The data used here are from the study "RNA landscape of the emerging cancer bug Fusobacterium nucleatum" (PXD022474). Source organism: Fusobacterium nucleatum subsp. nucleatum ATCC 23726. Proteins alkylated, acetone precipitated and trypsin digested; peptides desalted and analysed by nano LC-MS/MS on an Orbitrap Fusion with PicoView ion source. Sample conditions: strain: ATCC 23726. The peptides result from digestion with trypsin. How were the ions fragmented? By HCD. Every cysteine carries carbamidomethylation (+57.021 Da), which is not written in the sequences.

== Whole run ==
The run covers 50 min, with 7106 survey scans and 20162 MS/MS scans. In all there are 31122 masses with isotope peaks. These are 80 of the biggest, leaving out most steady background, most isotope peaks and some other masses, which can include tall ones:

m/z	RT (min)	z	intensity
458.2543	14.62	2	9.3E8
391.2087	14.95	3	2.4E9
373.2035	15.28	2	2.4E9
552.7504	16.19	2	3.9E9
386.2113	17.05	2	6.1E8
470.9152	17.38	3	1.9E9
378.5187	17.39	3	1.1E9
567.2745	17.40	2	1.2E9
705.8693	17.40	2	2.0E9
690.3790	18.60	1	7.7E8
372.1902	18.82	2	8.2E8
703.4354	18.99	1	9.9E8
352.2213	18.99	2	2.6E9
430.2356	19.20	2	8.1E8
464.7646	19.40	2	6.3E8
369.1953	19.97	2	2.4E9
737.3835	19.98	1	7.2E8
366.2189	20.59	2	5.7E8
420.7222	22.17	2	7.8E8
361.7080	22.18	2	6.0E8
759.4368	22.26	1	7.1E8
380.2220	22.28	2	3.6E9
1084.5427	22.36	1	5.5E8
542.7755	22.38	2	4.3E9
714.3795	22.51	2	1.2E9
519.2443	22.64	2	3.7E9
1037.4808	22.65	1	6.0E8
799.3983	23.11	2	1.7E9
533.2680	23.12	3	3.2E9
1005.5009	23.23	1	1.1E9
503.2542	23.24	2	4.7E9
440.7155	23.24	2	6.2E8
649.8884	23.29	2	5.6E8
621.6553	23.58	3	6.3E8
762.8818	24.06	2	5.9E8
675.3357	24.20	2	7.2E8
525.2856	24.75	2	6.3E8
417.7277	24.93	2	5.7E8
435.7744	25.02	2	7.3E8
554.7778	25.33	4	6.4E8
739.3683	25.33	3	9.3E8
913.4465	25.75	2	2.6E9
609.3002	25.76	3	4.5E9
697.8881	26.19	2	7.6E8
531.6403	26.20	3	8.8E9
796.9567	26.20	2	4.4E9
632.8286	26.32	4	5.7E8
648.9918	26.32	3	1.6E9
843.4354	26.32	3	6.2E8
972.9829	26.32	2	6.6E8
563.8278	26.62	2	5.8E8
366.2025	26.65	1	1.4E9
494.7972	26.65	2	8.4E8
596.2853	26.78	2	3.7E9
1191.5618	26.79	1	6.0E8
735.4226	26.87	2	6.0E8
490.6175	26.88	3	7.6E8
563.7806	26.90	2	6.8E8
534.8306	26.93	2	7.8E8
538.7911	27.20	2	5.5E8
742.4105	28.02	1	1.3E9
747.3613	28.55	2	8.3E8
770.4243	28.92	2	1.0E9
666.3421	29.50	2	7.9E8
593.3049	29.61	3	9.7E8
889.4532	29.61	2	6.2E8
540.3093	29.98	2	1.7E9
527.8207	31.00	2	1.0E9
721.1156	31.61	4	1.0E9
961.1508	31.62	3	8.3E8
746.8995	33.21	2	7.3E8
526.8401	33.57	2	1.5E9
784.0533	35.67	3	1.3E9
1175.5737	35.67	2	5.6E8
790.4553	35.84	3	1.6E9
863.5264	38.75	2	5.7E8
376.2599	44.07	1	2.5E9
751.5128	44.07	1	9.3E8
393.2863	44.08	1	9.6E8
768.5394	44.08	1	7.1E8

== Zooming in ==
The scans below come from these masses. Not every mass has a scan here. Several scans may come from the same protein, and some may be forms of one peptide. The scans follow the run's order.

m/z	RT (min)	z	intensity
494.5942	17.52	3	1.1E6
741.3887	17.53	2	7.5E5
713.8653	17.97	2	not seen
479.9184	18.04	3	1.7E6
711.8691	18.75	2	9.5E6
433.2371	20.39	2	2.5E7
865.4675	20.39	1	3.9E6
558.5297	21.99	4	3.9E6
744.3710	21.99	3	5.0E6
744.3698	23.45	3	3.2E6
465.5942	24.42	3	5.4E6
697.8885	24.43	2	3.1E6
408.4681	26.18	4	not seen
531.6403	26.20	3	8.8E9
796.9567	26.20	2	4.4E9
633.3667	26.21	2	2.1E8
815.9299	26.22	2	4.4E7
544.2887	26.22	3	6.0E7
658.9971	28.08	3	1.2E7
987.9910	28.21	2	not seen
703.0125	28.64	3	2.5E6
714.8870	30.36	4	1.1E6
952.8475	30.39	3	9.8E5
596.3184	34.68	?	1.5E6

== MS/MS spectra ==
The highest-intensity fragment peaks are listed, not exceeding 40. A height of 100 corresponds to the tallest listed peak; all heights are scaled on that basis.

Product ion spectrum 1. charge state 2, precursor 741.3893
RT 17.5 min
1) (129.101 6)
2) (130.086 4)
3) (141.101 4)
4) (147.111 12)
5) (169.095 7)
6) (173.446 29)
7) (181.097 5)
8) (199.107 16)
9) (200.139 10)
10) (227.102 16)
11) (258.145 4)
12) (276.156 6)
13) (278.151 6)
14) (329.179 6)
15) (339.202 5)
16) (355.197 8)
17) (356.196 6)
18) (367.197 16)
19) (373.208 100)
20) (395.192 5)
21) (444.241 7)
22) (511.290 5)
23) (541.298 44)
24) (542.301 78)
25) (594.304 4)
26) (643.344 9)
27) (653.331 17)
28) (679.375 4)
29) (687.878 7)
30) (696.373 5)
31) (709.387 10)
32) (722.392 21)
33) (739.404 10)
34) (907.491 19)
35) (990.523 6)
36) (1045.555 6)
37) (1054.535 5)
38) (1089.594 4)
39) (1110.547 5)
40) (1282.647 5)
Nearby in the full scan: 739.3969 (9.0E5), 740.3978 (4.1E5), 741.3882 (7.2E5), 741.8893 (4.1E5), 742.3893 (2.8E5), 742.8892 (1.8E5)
Peptide matches:
#1 AKEVM(ox)PAPTPAPEK [firm, 99%]
Peak annotations:
129.101  y1-H2O+
130.086  y1-NH3+
147.111  y1+
181.097  int. PT-H2O
199.107  int. PT
200.139  b2+
227.102  int. PE
258.145  y2-H2O+
276.156  y2+
329.179  b3+
355.197  y3-H2O+
367.197  int. PAPT
373.208  y3+
395.192  int. PAPE
444.241  y4+
511.290  b5-CH4SO+
541.298  y5+
679.375  b7-CH4SO+
709.387  precursor-CH4SO++
739.404  y7+
907.491  y9+
990.523  y10-CH4SO+
1054.535  y10+
1089.594  y11-CH4SO+
1282.647  y12+

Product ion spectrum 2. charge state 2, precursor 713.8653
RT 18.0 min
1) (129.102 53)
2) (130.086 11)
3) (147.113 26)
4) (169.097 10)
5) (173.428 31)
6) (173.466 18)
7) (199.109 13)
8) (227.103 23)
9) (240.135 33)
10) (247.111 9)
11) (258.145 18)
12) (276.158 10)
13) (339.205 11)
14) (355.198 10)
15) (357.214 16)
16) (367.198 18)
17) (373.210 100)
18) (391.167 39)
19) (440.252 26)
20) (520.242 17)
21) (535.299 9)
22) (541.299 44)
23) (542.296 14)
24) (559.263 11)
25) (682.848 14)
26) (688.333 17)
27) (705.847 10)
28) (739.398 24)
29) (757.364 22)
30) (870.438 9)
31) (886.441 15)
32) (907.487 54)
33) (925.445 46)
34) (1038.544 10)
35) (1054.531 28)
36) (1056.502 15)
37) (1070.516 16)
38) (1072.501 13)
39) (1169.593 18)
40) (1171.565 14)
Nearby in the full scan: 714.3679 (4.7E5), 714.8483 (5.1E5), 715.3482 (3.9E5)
Against scan 1, this peptide measures about 55.05 Da lighter. Recurring here: that scan's y1+, y2+, y3+, y5+, y7+ and y9+.
Peptide matches:
#1 KEVM(diox)PAPTPAPEK [good, 90%]
Peak annotations:
129.102  y1-H2O+
130.086  y1-NH3+
147.113  y1+
169.097  int. PA
199.109  int. PT
227.103  int. PE
240.135  b2-H2O+
258.145  b2+
276.158  y2+
339.205  b3-H2O+
355.198  y3-H2O+
357.214  b3+
367.198  int. PAPT
373.210  y3+
520.242  b4+
541.299  y5+
688.333  b6+
739.398  y7+
886.441  b8+
907.487  y9+
1054.531  b10+
1070.516  y10+
1169.593  y11+

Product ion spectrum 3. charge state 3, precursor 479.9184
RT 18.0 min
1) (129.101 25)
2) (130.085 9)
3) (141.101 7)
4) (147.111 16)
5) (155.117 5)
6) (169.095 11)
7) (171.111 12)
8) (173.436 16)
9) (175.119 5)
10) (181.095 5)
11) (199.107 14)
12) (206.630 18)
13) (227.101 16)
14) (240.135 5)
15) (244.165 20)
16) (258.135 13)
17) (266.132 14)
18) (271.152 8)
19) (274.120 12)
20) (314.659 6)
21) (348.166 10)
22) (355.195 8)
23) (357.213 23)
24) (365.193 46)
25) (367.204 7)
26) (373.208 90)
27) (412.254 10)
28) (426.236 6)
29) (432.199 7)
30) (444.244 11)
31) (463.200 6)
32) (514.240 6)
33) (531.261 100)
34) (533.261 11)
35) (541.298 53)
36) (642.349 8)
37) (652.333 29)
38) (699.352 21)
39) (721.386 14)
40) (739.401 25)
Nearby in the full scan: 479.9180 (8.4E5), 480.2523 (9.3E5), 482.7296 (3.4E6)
Peptide matches: no reliable match

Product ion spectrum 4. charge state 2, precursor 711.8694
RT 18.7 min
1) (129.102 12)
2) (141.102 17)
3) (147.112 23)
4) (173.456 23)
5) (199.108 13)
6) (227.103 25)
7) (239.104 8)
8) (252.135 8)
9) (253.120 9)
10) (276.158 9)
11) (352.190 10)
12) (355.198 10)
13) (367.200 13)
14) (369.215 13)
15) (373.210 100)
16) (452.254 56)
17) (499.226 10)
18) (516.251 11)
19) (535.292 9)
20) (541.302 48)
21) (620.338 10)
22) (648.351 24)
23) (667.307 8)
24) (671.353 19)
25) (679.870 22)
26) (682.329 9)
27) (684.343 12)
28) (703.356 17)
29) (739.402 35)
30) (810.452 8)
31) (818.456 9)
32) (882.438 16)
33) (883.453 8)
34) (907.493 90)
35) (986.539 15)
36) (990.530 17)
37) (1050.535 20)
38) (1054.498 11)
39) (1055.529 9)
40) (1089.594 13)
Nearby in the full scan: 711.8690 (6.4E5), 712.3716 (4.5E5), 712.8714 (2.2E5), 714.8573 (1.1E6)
Peptide matches: unknown

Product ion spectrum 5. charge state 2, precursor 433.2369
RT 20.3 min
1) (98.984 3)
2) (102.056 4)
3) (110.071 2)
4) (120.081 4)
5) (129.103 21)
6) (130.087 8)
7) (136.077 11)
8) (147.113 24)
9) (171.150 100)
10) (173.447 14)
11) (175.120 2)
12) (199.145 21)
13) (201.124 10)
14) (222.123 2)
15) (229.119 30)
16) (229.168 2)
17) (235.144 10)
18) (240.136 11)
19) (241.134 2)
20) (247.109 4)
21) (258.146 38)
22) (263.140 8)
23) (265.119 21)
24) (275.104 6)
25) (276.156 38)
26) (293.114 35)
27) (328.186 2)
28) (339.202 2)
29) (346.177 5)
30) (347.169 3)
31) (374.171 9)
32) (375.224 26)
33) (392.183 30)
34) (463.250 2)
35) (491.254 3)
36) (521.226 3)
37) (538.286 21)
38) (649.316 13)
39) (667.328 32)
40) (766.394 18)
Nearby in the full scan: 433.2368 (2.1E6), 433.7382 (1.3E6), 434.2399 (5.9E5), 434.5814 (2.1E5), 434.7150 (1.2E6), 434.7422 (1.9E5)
Peptide matches:
#1 VVEYVEK [firm, 99%]
Peak annotations:
102.056  immonium E
129.103  y1-H2O+
130.087  y1-NH3+
136.077  immonium Y
147.113  y1+
171.150  a2+
199.145  b2+
201.124  int. VE-CO
229.119  int. VE
235.144  int. YV-CO
258.146  y2-H2O+
263.140  int. YV
265.119  int. EY-CO
275.104  int. EY-H2O
276.156  y2+
293.114  int. EY
328.186  b3+
374.171  int. VEY-H2O
375.224  y3+
392.183  int. VEY
491.254  b4+
521.226  int. EYVE
538.286  y4+
649.316  y5-H2O+
667.328  y5+
766.394  y6+

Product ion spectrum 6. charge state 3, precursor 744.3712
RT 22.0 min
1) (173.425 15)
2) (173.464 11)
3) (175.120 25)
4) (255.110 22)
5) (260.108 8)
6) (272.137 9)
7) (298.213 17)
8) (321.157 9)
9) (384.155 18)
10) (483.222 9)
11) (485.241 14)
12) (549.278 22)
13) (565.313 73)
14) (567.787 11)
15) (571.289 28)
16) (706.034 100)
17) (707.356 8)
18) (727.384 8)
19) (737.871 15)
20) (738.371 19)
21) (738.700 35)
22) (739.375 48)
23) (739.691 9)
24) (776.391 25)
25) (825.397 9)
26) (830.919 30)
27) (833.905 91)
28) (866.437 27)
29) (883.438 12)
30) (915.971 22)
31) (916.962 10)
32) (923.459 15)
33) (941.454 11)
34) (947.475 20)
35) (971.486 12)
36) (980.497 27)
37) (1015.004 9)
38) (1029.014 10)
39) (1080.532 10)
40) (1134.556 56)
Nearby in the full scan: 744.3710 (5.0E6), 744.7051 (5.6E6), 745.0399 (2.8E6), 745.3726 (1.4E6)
Peptide matches:
#1 DREVAPAW(ox)RPNGSVDVQYR [good, 85%]
#2 none of these [speculative, 15%]
Peak annotations:
175.120  y1+
255.110  b2-NH3+
272.137  b2+
321.157  y2-NH3+
384.155  b3-NH3+
483.222  b4-NH3+
549.278  b9++
565.313  y4+
567.787  y10++
571.289  b5+
706.034  y18+++
737.871  y12-H2O++
738.371  precursor-H2O+++
738.700  precursor-NH3+++
739.375  b7+
776.391  b14++
825.397  b15-NH3++
830.919  y14++
833.905  b15++
866.437  y7+
883.438  b16++
915.971  y16++
923.459  y8+
941.454  b8+
947.475  b17++
971.486  y17-H2O++
980.497  y17++
1029.014  b18++
1080.532  b9-NH3+
1134.556  y10+

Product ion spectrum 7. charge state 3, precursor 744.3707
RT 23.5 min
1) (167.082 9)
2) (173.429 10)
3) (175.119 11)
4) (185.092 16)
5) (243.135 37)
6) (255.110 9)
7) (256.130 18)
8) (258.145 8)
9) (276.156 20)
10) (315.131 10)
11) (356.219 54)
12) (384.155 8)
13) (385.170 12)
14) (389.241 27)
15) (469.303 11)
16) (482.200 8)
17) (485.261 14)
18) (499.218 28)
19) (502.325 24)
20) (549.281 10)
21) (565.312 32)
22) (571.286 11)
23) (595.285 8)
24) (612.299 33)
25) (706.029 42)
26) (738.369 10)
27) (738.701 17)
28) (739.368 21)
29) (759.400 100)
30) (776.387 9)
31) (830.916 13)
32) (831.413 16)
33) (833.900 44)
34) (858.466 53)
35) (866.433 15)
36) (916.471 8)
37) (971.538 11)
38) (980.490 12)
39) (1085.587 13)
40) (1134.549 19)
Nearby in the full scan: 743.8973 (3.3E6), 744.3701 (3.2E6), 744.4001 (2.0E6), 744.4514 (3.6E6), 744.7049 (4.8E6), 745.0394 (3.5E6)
Peptide matches:
#1 DREVAPAW(ox)RPNGSVDVQYR [speculative, 35%]
#2 none of these [fair, 65%]
Peak annotations:
175.119  y1+
255.110  b2-NH3+
384.155  b3-NH3+
549.281  b9++
565.312  y4+
571.286  b5+
706.029  y18+++
738.369  precursor-H2O+++
738.701  precursor-NH3+++
739.368  b7+
776.387  b14++
830.916  y14++
831.413  y14++ isotope
833.900  b15++
866.433  y7+
980.490  y17++
1134.549  y10+

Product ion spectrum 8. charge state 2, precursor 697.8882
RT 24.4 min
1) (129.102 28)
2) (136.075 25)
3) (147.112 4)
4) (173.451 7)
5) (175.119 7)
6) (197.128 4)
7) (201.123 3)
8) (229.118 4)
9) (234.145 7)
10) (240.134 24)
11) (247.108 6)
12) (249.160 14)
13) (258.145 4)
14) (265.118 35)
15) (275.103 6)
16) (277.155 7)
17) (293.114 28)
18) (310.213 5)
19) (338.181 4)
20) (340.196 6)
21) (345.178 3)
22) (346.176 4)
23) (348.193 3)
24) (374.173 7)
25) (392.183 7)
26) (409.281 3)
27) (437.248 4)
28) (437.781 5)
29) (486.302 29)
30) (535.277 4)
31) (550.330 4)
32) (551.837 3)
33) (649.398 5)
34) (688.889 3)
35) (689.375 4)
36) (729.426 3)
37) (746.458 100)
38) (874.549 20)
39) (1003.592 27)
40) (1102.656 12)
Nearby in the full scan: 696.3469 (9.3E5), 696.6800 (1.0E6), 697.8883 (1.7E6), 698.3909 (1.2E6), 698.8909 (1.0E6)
Peptide matches:
#1 EYVEKPVIVYR [firm, 99%]
Peak annotations:
136.075  immonium Y
175.119  y1+
197.128  int. PV
201.123  int. VE-CO
229.118  int. VE
240.134  int. EK-H2O
258.145  int. EK
265.118  a2+
275.103  b2-H2O+
293.114  b2+
310.213  int. PVI
338.181  y2+
374.173  b3-H2O+
392.183  b3+
409.281  int. PVIV
437.248  y3+
437.781  y7++
550.330  y4+
551.837  y9++
649.398  y5+
688.889  precursor-H2O++
689.375  precursor-NH3++
729.426  y6-NH3+
746.458  y6+
874.549  y7+
1003.592  y8+
1102.656  y9+

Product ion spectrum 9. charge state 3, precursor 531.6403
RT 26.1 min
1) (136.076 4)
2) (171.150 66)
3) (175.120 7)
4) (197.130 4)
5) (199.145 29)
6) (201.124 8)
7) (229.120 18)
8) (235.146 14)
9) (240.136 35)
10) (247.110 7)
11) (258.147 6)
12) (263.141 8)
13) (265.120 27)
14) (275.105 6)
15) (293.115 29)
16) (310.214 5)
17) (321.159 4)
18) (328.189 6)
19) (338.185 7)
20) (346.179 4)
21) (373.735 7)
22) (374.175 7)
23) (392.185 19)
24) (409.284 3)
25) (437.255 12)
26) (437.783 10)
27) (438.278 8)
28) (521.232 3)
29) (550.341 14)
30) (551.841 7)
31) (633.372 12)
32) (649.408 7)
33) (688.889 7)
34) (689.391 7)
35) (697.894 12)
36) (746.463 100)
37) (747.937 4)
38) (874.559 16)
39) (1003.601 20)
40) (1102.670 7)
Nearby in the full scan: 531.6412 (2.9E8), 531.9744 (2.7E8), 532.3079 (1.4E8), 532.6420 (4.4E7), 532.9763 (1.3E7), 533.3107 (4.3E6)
Against scan 8, this peptide measures about 198.14 Da heavier. Recurring here: scan 8's y4+, y5+, y6+, y7+, y7++, y8+, y9+ and y9++.
Peptide matches:
#1 VVEYVEKPVIVYR [firm, 99%]
Peak annotations:
136.076  immonium Y
171.150  a2+
175.120  y1+
197.130  int. PV
199.145  b2+
201.124  int. VE-CO
229.120  int. VE
235.146  int. YV-CO
240.136  int. EK-H2O
258.147  int. EK
263.141  int. YV
265.120  int. EY-CO
275.105  int. EY-H2O
293.115  int. EY
310.214  int. PVI
321.159  y2-NH3+
328.189  b3+
338.185  y2+
373.735  y6++
374.175  int. VEY-H2O
392.185  int. VEY
409.284  int. PVIV
437.255  y3+
437.783  y7++
521.232  int. EYVE
550.341  y4+
551.841  y9++
633.372  y10++
649.408  y5+
688.889  y11-H2O++
689.391  y11-H2O++ isotope
697.894  y11++
746.463  y6+
874.559  y7+
1003.601  y8+
1102.670  y9+

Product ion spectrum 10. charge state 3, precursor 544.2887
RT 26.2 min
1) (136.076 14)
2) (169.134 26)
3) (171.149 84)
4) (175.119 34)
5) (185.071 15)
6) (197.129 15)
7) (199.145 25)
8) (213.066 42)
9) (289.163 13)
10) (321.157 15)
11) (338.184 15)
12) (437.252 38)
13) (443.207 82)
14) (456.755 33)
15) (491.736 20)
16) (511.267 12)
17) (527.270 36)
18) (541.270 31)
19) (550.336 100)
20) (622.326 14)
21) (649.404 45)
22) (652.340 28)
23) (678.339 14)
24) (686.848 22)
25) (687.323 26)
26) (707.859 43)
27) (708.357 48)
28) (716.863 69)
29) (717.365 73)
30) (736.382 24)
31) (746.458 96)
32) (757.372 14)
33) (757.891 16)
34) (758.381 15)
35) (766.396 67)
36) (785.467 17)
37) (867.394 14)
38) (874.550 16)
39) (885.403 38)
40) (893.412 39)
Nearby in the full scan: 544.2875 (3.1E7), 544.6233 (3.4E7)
Relative to scan 9, this peptide measures about 37.95 Da heavier. The peaks in common include scan 9's b2+, y1+, y2+, y3+, y4+, y5+, y6+ and y7+. Shifted by that mass, divided by the ion's charge: scan 9's y11++ to 716.863.
Peptide matches:
#1 VVEYVEKPVIVYR with a calcium ion in place of two protons (+37.947 Da) (unlocalised) [good, 90%]
Peak annotations:
136.076  immonium Y
169.134  int. PV-CO
171.149  a2+
175.119  y1+
197.129  int. PV
199.145  b2+
321.157  y2-NH3+
338.184  y2+
437.252  y3+
443.207  b7++
491.736  b8++
511.267  y12+++
541.270  b9++
550.336  y4+
649.404  y5+
707.859  y11-H2O++
708.357  y11-NH3++
716.863  y11++
717.365  y11++ isotope
746.458  y6+
757.891  y12-NH3++
766.396  y12++
867.394  b7-H2O+
874.550  y7+
885.403  b7+

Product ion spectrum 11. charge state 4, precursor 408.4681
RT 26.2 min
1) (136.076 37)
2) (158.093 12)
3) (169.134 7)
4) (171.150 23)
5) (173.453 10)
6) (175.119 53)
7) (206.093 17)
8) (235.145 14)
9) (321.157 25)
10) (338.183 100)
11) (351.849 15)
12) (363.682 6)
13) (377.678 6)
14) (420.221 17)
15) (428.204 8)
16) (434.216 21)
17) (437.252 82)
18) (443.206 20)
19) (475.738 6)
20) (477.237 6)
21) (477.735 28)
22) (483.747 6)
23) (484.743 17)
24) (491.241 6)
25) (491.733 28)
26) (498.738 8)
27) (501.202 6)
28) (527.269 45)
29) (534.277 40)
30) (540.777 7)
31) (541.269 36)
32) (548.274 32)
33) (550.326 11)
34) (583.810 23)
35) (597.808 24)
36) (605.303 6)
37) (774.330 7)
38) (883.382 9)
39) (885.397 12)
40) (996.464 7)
Same neutral mass as scan 10, at another charge and at about the same time. A modification may sit on another residue here, which would move the fragments between the two sites. Shared peaks include scan 10's b7+, b7++, b8++, b9++, y1+, y2+ and y3+.
Peptide matches:
#1 VVEYVEKPVIVYR with a calcium ion in place of two protons (+37.947 Da); the site is not settled [good, 90%]
Peak annotations:
136.076  immonium Y
158.093  y1-NH3+
171.150  a2+
175.119  y1+
321.157  y2-NH3+
338.183  y2+
420.221  y3-NH3+
437.252  y3+
443.206  b7++
491.733  b8++
541.269  b9++
597.808  b10++
885.397  b7+

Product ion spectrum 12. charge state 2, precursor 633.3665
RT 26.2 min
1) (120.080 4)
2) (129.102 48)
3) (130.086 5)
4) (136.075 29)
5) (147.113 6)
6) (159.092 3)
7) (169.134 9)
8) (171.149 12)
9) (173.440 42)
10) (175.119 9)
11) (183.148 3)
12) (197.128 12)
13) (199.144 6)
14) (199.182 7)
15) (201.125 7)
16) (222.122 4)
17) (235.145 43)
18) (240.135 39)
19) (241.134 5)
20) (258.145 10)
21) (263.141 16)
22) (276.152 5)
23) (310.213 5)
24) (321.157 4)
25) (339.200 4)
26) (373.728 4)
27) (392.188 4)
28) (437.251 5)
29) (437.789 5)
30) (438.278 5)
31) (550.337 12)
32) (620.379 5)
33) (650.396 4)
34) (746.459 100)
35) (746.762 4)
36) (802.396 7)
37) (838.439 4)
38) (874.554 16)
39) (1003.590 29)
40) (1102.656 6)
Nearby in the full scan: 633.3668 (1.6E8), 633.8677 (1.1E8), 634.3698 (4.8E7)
Relative to scan 8, the neutral mass is about 129.04 Da lighter. Recurring here: scan 8's y1+, y3+, y4+, y6+, y7+, y8+ and y9+. Shifted by that mass: scan 8's b3+ to 263.141 (b2+ here).
Peptide matches:
#1 YVEKPVIVYR [firm, 99%]
Peak annotations:
136.075  immonium Y
169.134  int. PV-CO
175.119  y1+
197.128  int. PV
235.145  a2+
240.135  int. EK-H2O
258.145  int. EK
263.141  b2+
310.213  int. PVI
321.157  y2-NH3+
373.728  y6++
392.188  b3+
437.251  y3+
550.337  y4+
746.459  y6+
874.554  y7+
1003.590  y8+
1102.656  y9+

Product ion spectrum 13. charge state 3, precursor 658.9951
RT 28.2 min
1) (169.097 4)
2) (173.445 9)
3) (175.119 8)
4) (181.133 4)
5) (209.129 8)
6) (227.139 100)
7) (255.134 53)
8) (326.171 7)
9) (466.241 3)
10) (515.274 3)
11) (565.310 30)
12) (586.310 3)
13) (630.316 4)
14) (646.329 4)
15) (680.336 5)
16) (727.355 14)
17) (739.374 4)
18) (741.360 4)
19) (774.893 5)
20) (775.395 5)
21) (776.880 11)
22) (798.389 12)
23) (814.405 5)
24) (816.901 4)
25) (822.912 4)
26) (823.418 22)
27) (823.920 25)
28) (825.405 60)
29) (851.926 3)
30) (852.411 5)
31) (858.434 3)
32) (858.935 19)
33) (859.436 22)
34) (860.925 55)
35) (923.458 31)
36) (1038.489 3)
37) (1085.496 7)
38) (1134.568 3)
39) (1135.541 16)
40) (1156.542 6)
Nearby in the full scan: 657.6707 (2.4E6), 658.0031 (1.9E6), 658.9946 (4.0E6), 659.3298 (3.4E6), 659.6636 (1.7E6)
Peptide matches:
#1 EVTPAWRPN(deam)GSVDVQYR [firm, 98%]
Peak annotations:
175.119  y1+
466.241  y3+
565.310  y4+
646.329  y11++
680.336  y5+
739.374  y12++
774.893  y13++
775.395  y13++ isotope
814.405  y14-H2O++
823.418  y14++
823.920  y14++ isotope
923.458  y8+
1038.489  y9+
1135.541  y10+

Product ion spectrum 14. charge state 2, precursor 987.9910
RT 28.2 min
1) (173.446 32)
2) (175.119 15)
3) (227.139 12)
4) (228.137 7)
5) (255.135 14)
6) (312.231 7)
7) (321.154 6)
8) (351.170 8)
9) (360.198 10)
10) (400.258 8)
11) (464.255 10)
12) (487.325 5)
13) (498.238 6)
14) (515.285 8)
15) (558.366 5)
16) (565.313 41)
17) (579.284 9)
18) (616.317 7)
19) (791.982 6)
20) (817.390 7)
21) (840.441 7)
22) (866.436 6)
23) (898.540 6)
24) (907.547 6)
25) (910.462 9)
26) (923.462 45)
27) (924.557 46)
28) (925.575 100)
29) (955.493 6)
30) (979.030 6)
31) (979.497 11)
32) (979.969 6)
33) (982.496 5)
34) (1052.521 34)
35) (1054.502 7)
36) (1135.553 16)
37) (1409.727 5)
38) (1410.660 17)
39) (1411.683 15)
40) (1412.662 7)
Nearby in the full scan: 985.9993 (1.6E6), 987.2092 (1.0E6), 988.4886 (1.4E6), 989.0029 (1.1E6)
The same neutral mass as scan 13, at another charge and at about the same time. Recurring here: scan 13's y1+, y4+, y8+ and y10+.
Peptide matches:
#1 EVTPAWRPN(deam)GSVDVQYR [fair, 80%]
#2 none of these [speculative, 20%]
Peak annotations:
175.119  y1+
321.154  y2-NH3+
565.313  y4+
840.441  b7+
866.436  y7+
923.462  y8+
1052.521  b9+
1135.553  y10+
1410.660  b13+

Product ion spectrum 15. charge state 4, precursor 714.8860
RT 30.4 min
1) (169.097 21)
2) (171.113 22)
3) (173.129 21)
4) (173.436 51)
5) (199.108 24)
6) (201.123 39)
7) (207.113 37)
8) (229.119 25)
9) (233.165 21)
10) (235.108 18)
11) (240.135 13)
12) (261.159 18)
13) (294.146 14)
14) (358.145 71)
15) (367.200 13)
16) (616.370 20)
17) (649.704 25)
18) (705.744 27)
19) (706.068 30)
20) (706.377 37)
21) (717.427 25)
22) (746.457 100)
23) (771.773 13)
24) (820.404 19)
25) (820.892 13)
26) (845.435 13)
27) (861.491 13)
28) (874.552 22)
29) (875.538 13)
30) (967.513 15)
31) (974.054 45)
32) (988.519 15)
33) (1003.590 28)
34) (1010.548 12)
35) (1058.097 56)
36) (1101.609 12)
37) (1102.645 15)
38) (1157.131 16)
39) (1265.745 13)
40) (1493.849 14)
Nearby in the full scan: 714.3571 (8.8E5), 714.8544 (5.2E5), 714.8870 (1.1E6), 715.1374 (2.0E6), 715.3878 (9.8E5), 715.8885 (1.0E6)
Against scan 9, the neutral mass is about 1263.62 Da heavier. The peaks in common include scan 9's y6+, y7+, y8+ and y9+.
Peptide matches:
#1 EVM(ox)PAPTPAPEKVVEYVEKPVIVYR [good, 90%]
Peak annotations:
169.097  int. PA
171.113  int. PT-CO
199.108  int. PT
201.123  a2+
229.119  b2+
358.145  b3-H2O+
367.200  int. PAPT
649.704  y16+++
705.744  y18+++
746.457  y6+
771.773  y20+++
874.552  y7+
974.054  y16++
1003.590  y8+
1058.097  y18++
1102.645  y9+
1157.131  y20++
1265.745  y10+
1493.849  y12+

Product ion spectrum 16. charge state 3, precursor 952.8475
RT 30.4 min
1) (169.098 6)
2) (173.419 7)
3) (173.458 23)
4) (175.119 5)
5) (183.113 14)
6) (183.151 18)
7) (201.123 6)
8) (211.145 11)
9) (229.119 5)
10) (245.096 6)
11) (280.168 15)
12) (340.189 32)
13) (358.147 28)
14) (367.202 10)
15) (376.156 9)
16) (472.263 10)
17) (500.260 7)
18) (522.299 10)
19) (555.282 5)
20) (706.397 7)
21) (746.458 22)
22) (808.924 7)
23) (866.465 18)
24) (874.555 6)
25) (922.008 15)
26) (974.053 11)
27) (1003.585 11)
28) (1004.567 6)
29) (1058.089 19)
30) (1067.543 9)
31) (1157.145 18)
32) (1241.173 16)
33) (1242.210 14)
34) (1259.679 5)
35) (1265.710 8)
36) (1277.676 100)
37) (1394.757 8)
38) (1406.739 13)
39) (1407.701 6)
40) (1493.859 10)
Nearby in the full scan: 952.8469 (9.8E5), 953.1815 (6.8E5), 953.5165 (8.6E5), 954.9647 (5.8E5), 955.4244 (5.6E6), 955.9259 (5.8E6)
The same neutral mass as scan 15, at another charge and at about the same time. Recurring here: that scan's b2+, y6+, y7+, y8+, y12+, y16++, y18++ and y20++.
Peptide matches:
#1 EVM(ox)PAPTPAPEKVVEYVEKPVIVYR [firm, 99%]
Peak annotations:
175.119  y1+
201.123  a2+
229.119  b2+
358.147  b3-H2O+
376.156  b3+
746.458  y6+
874.555  y7+
974.053  y16++
1003.585  y8+
1058.089  y18++
1157.145  y20++
1241.173  y22++
1265.710  y10+
1394.757  y11+
1493.859  y12+

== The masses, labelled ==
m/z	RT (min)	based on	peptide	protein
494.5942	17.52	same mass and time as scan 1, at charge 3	AKEVM(ox)PAPTPAPEK	Major outer membrane protein (D5RCR8)
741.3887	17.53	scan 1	AKEVM(ox)PAPTPAPEK	Major outer membrane protein (D5RCR8)
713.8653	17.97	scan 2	KEVM(diox)PAPTPAPEK	Major outer membrane protein (D5RCR8)
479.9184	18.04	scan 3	unknown	-
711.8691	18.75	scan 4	unknown	-
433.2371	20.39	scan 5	VVEYVEK	Major outer membrane protein (D5RCR8)
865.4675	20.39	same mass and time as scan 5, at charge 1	VVEYVEK	Major outer membrane protein (D5RCR8)
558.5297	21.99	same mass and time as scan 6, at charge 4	DREVAPAW(ox)RPNGSVDVQYR	Major outer membrane protein (D5RCR8)
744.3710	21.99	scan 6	DREVAPAW(ox)RPNGSVDVQYR	Major outer membrane protein (D5RCR8)
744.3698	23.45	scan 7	DREVAPAW(ox)RPNGSVDVQYR (only a guess)	Major outer membrane protein (D5RCR8), if the peptide is right
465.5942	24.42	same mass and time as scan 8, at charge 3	EYVEKPVIVYR	Major outer membrane protein (D5RCR8)
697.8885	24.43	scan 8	EYVEKPVIVYR	Major outer membrane protein (D5RCR8)
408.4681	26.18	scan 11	VVEYVEKPVIVYR + a calcium ion in place of two protons (+37.947 Da) (site open)	Major outer membrane protein (D5RCR8)
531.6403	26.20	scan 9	VVEYVEKPVIVYR	Major outer membrane protein (D5RCR8)
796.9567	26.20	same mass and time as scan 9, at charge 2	VVEYVEKPVIVYR	Major outer membrane protein (D5RCR8)
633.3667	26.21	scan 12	YVEKPVIVYR	Major outer membrane protein (D5RCR8)
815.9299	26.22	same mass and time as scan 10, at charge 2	VVEYVEKPVIVYR and a calcium ion in place of two protons (+37.947 Da), position not fixed by the fragments	Major outer membrane protein (D5RCR8)
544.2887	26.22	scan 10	VVEYVEKPVIVYR with a calcium ion in place of two protons (+37.947 Da); the site is not settled	Major outer membrane protein (D5RCR8)
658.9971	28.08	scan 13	EVTPAWRPN(deam)GSVDVQYR	a variant or close relative of Major outer membrane protein (D5RCR8)
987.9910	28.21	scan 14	EVTPAWRPN(deam)GSVDVQYR (uncertain)	a variant or close relative of Major outer membrane protein (D5RCR8), if the peptide is right
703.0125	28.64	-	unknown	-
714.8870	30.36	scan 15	EVM(ox)PAPTPAPEKVVEYVEKPVIVYR	Major outer membrane protein (D5RCR8)
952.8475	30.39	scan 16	EVM(ox)PAPTPAPEKVVEYVEKPVIVYR	Major outer membrane protein (D5RCR8)
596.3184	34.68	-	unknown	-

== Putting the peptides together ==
- Scans 1, 2, 5, 6, 8, 9, 10, 11, 12, 13, 15 and 16: 9 peptides of Major outer membrane protein (HMPREF0397_1003, D5RCR8) or of its close relatives. Scans 7 and 14 may belong here too.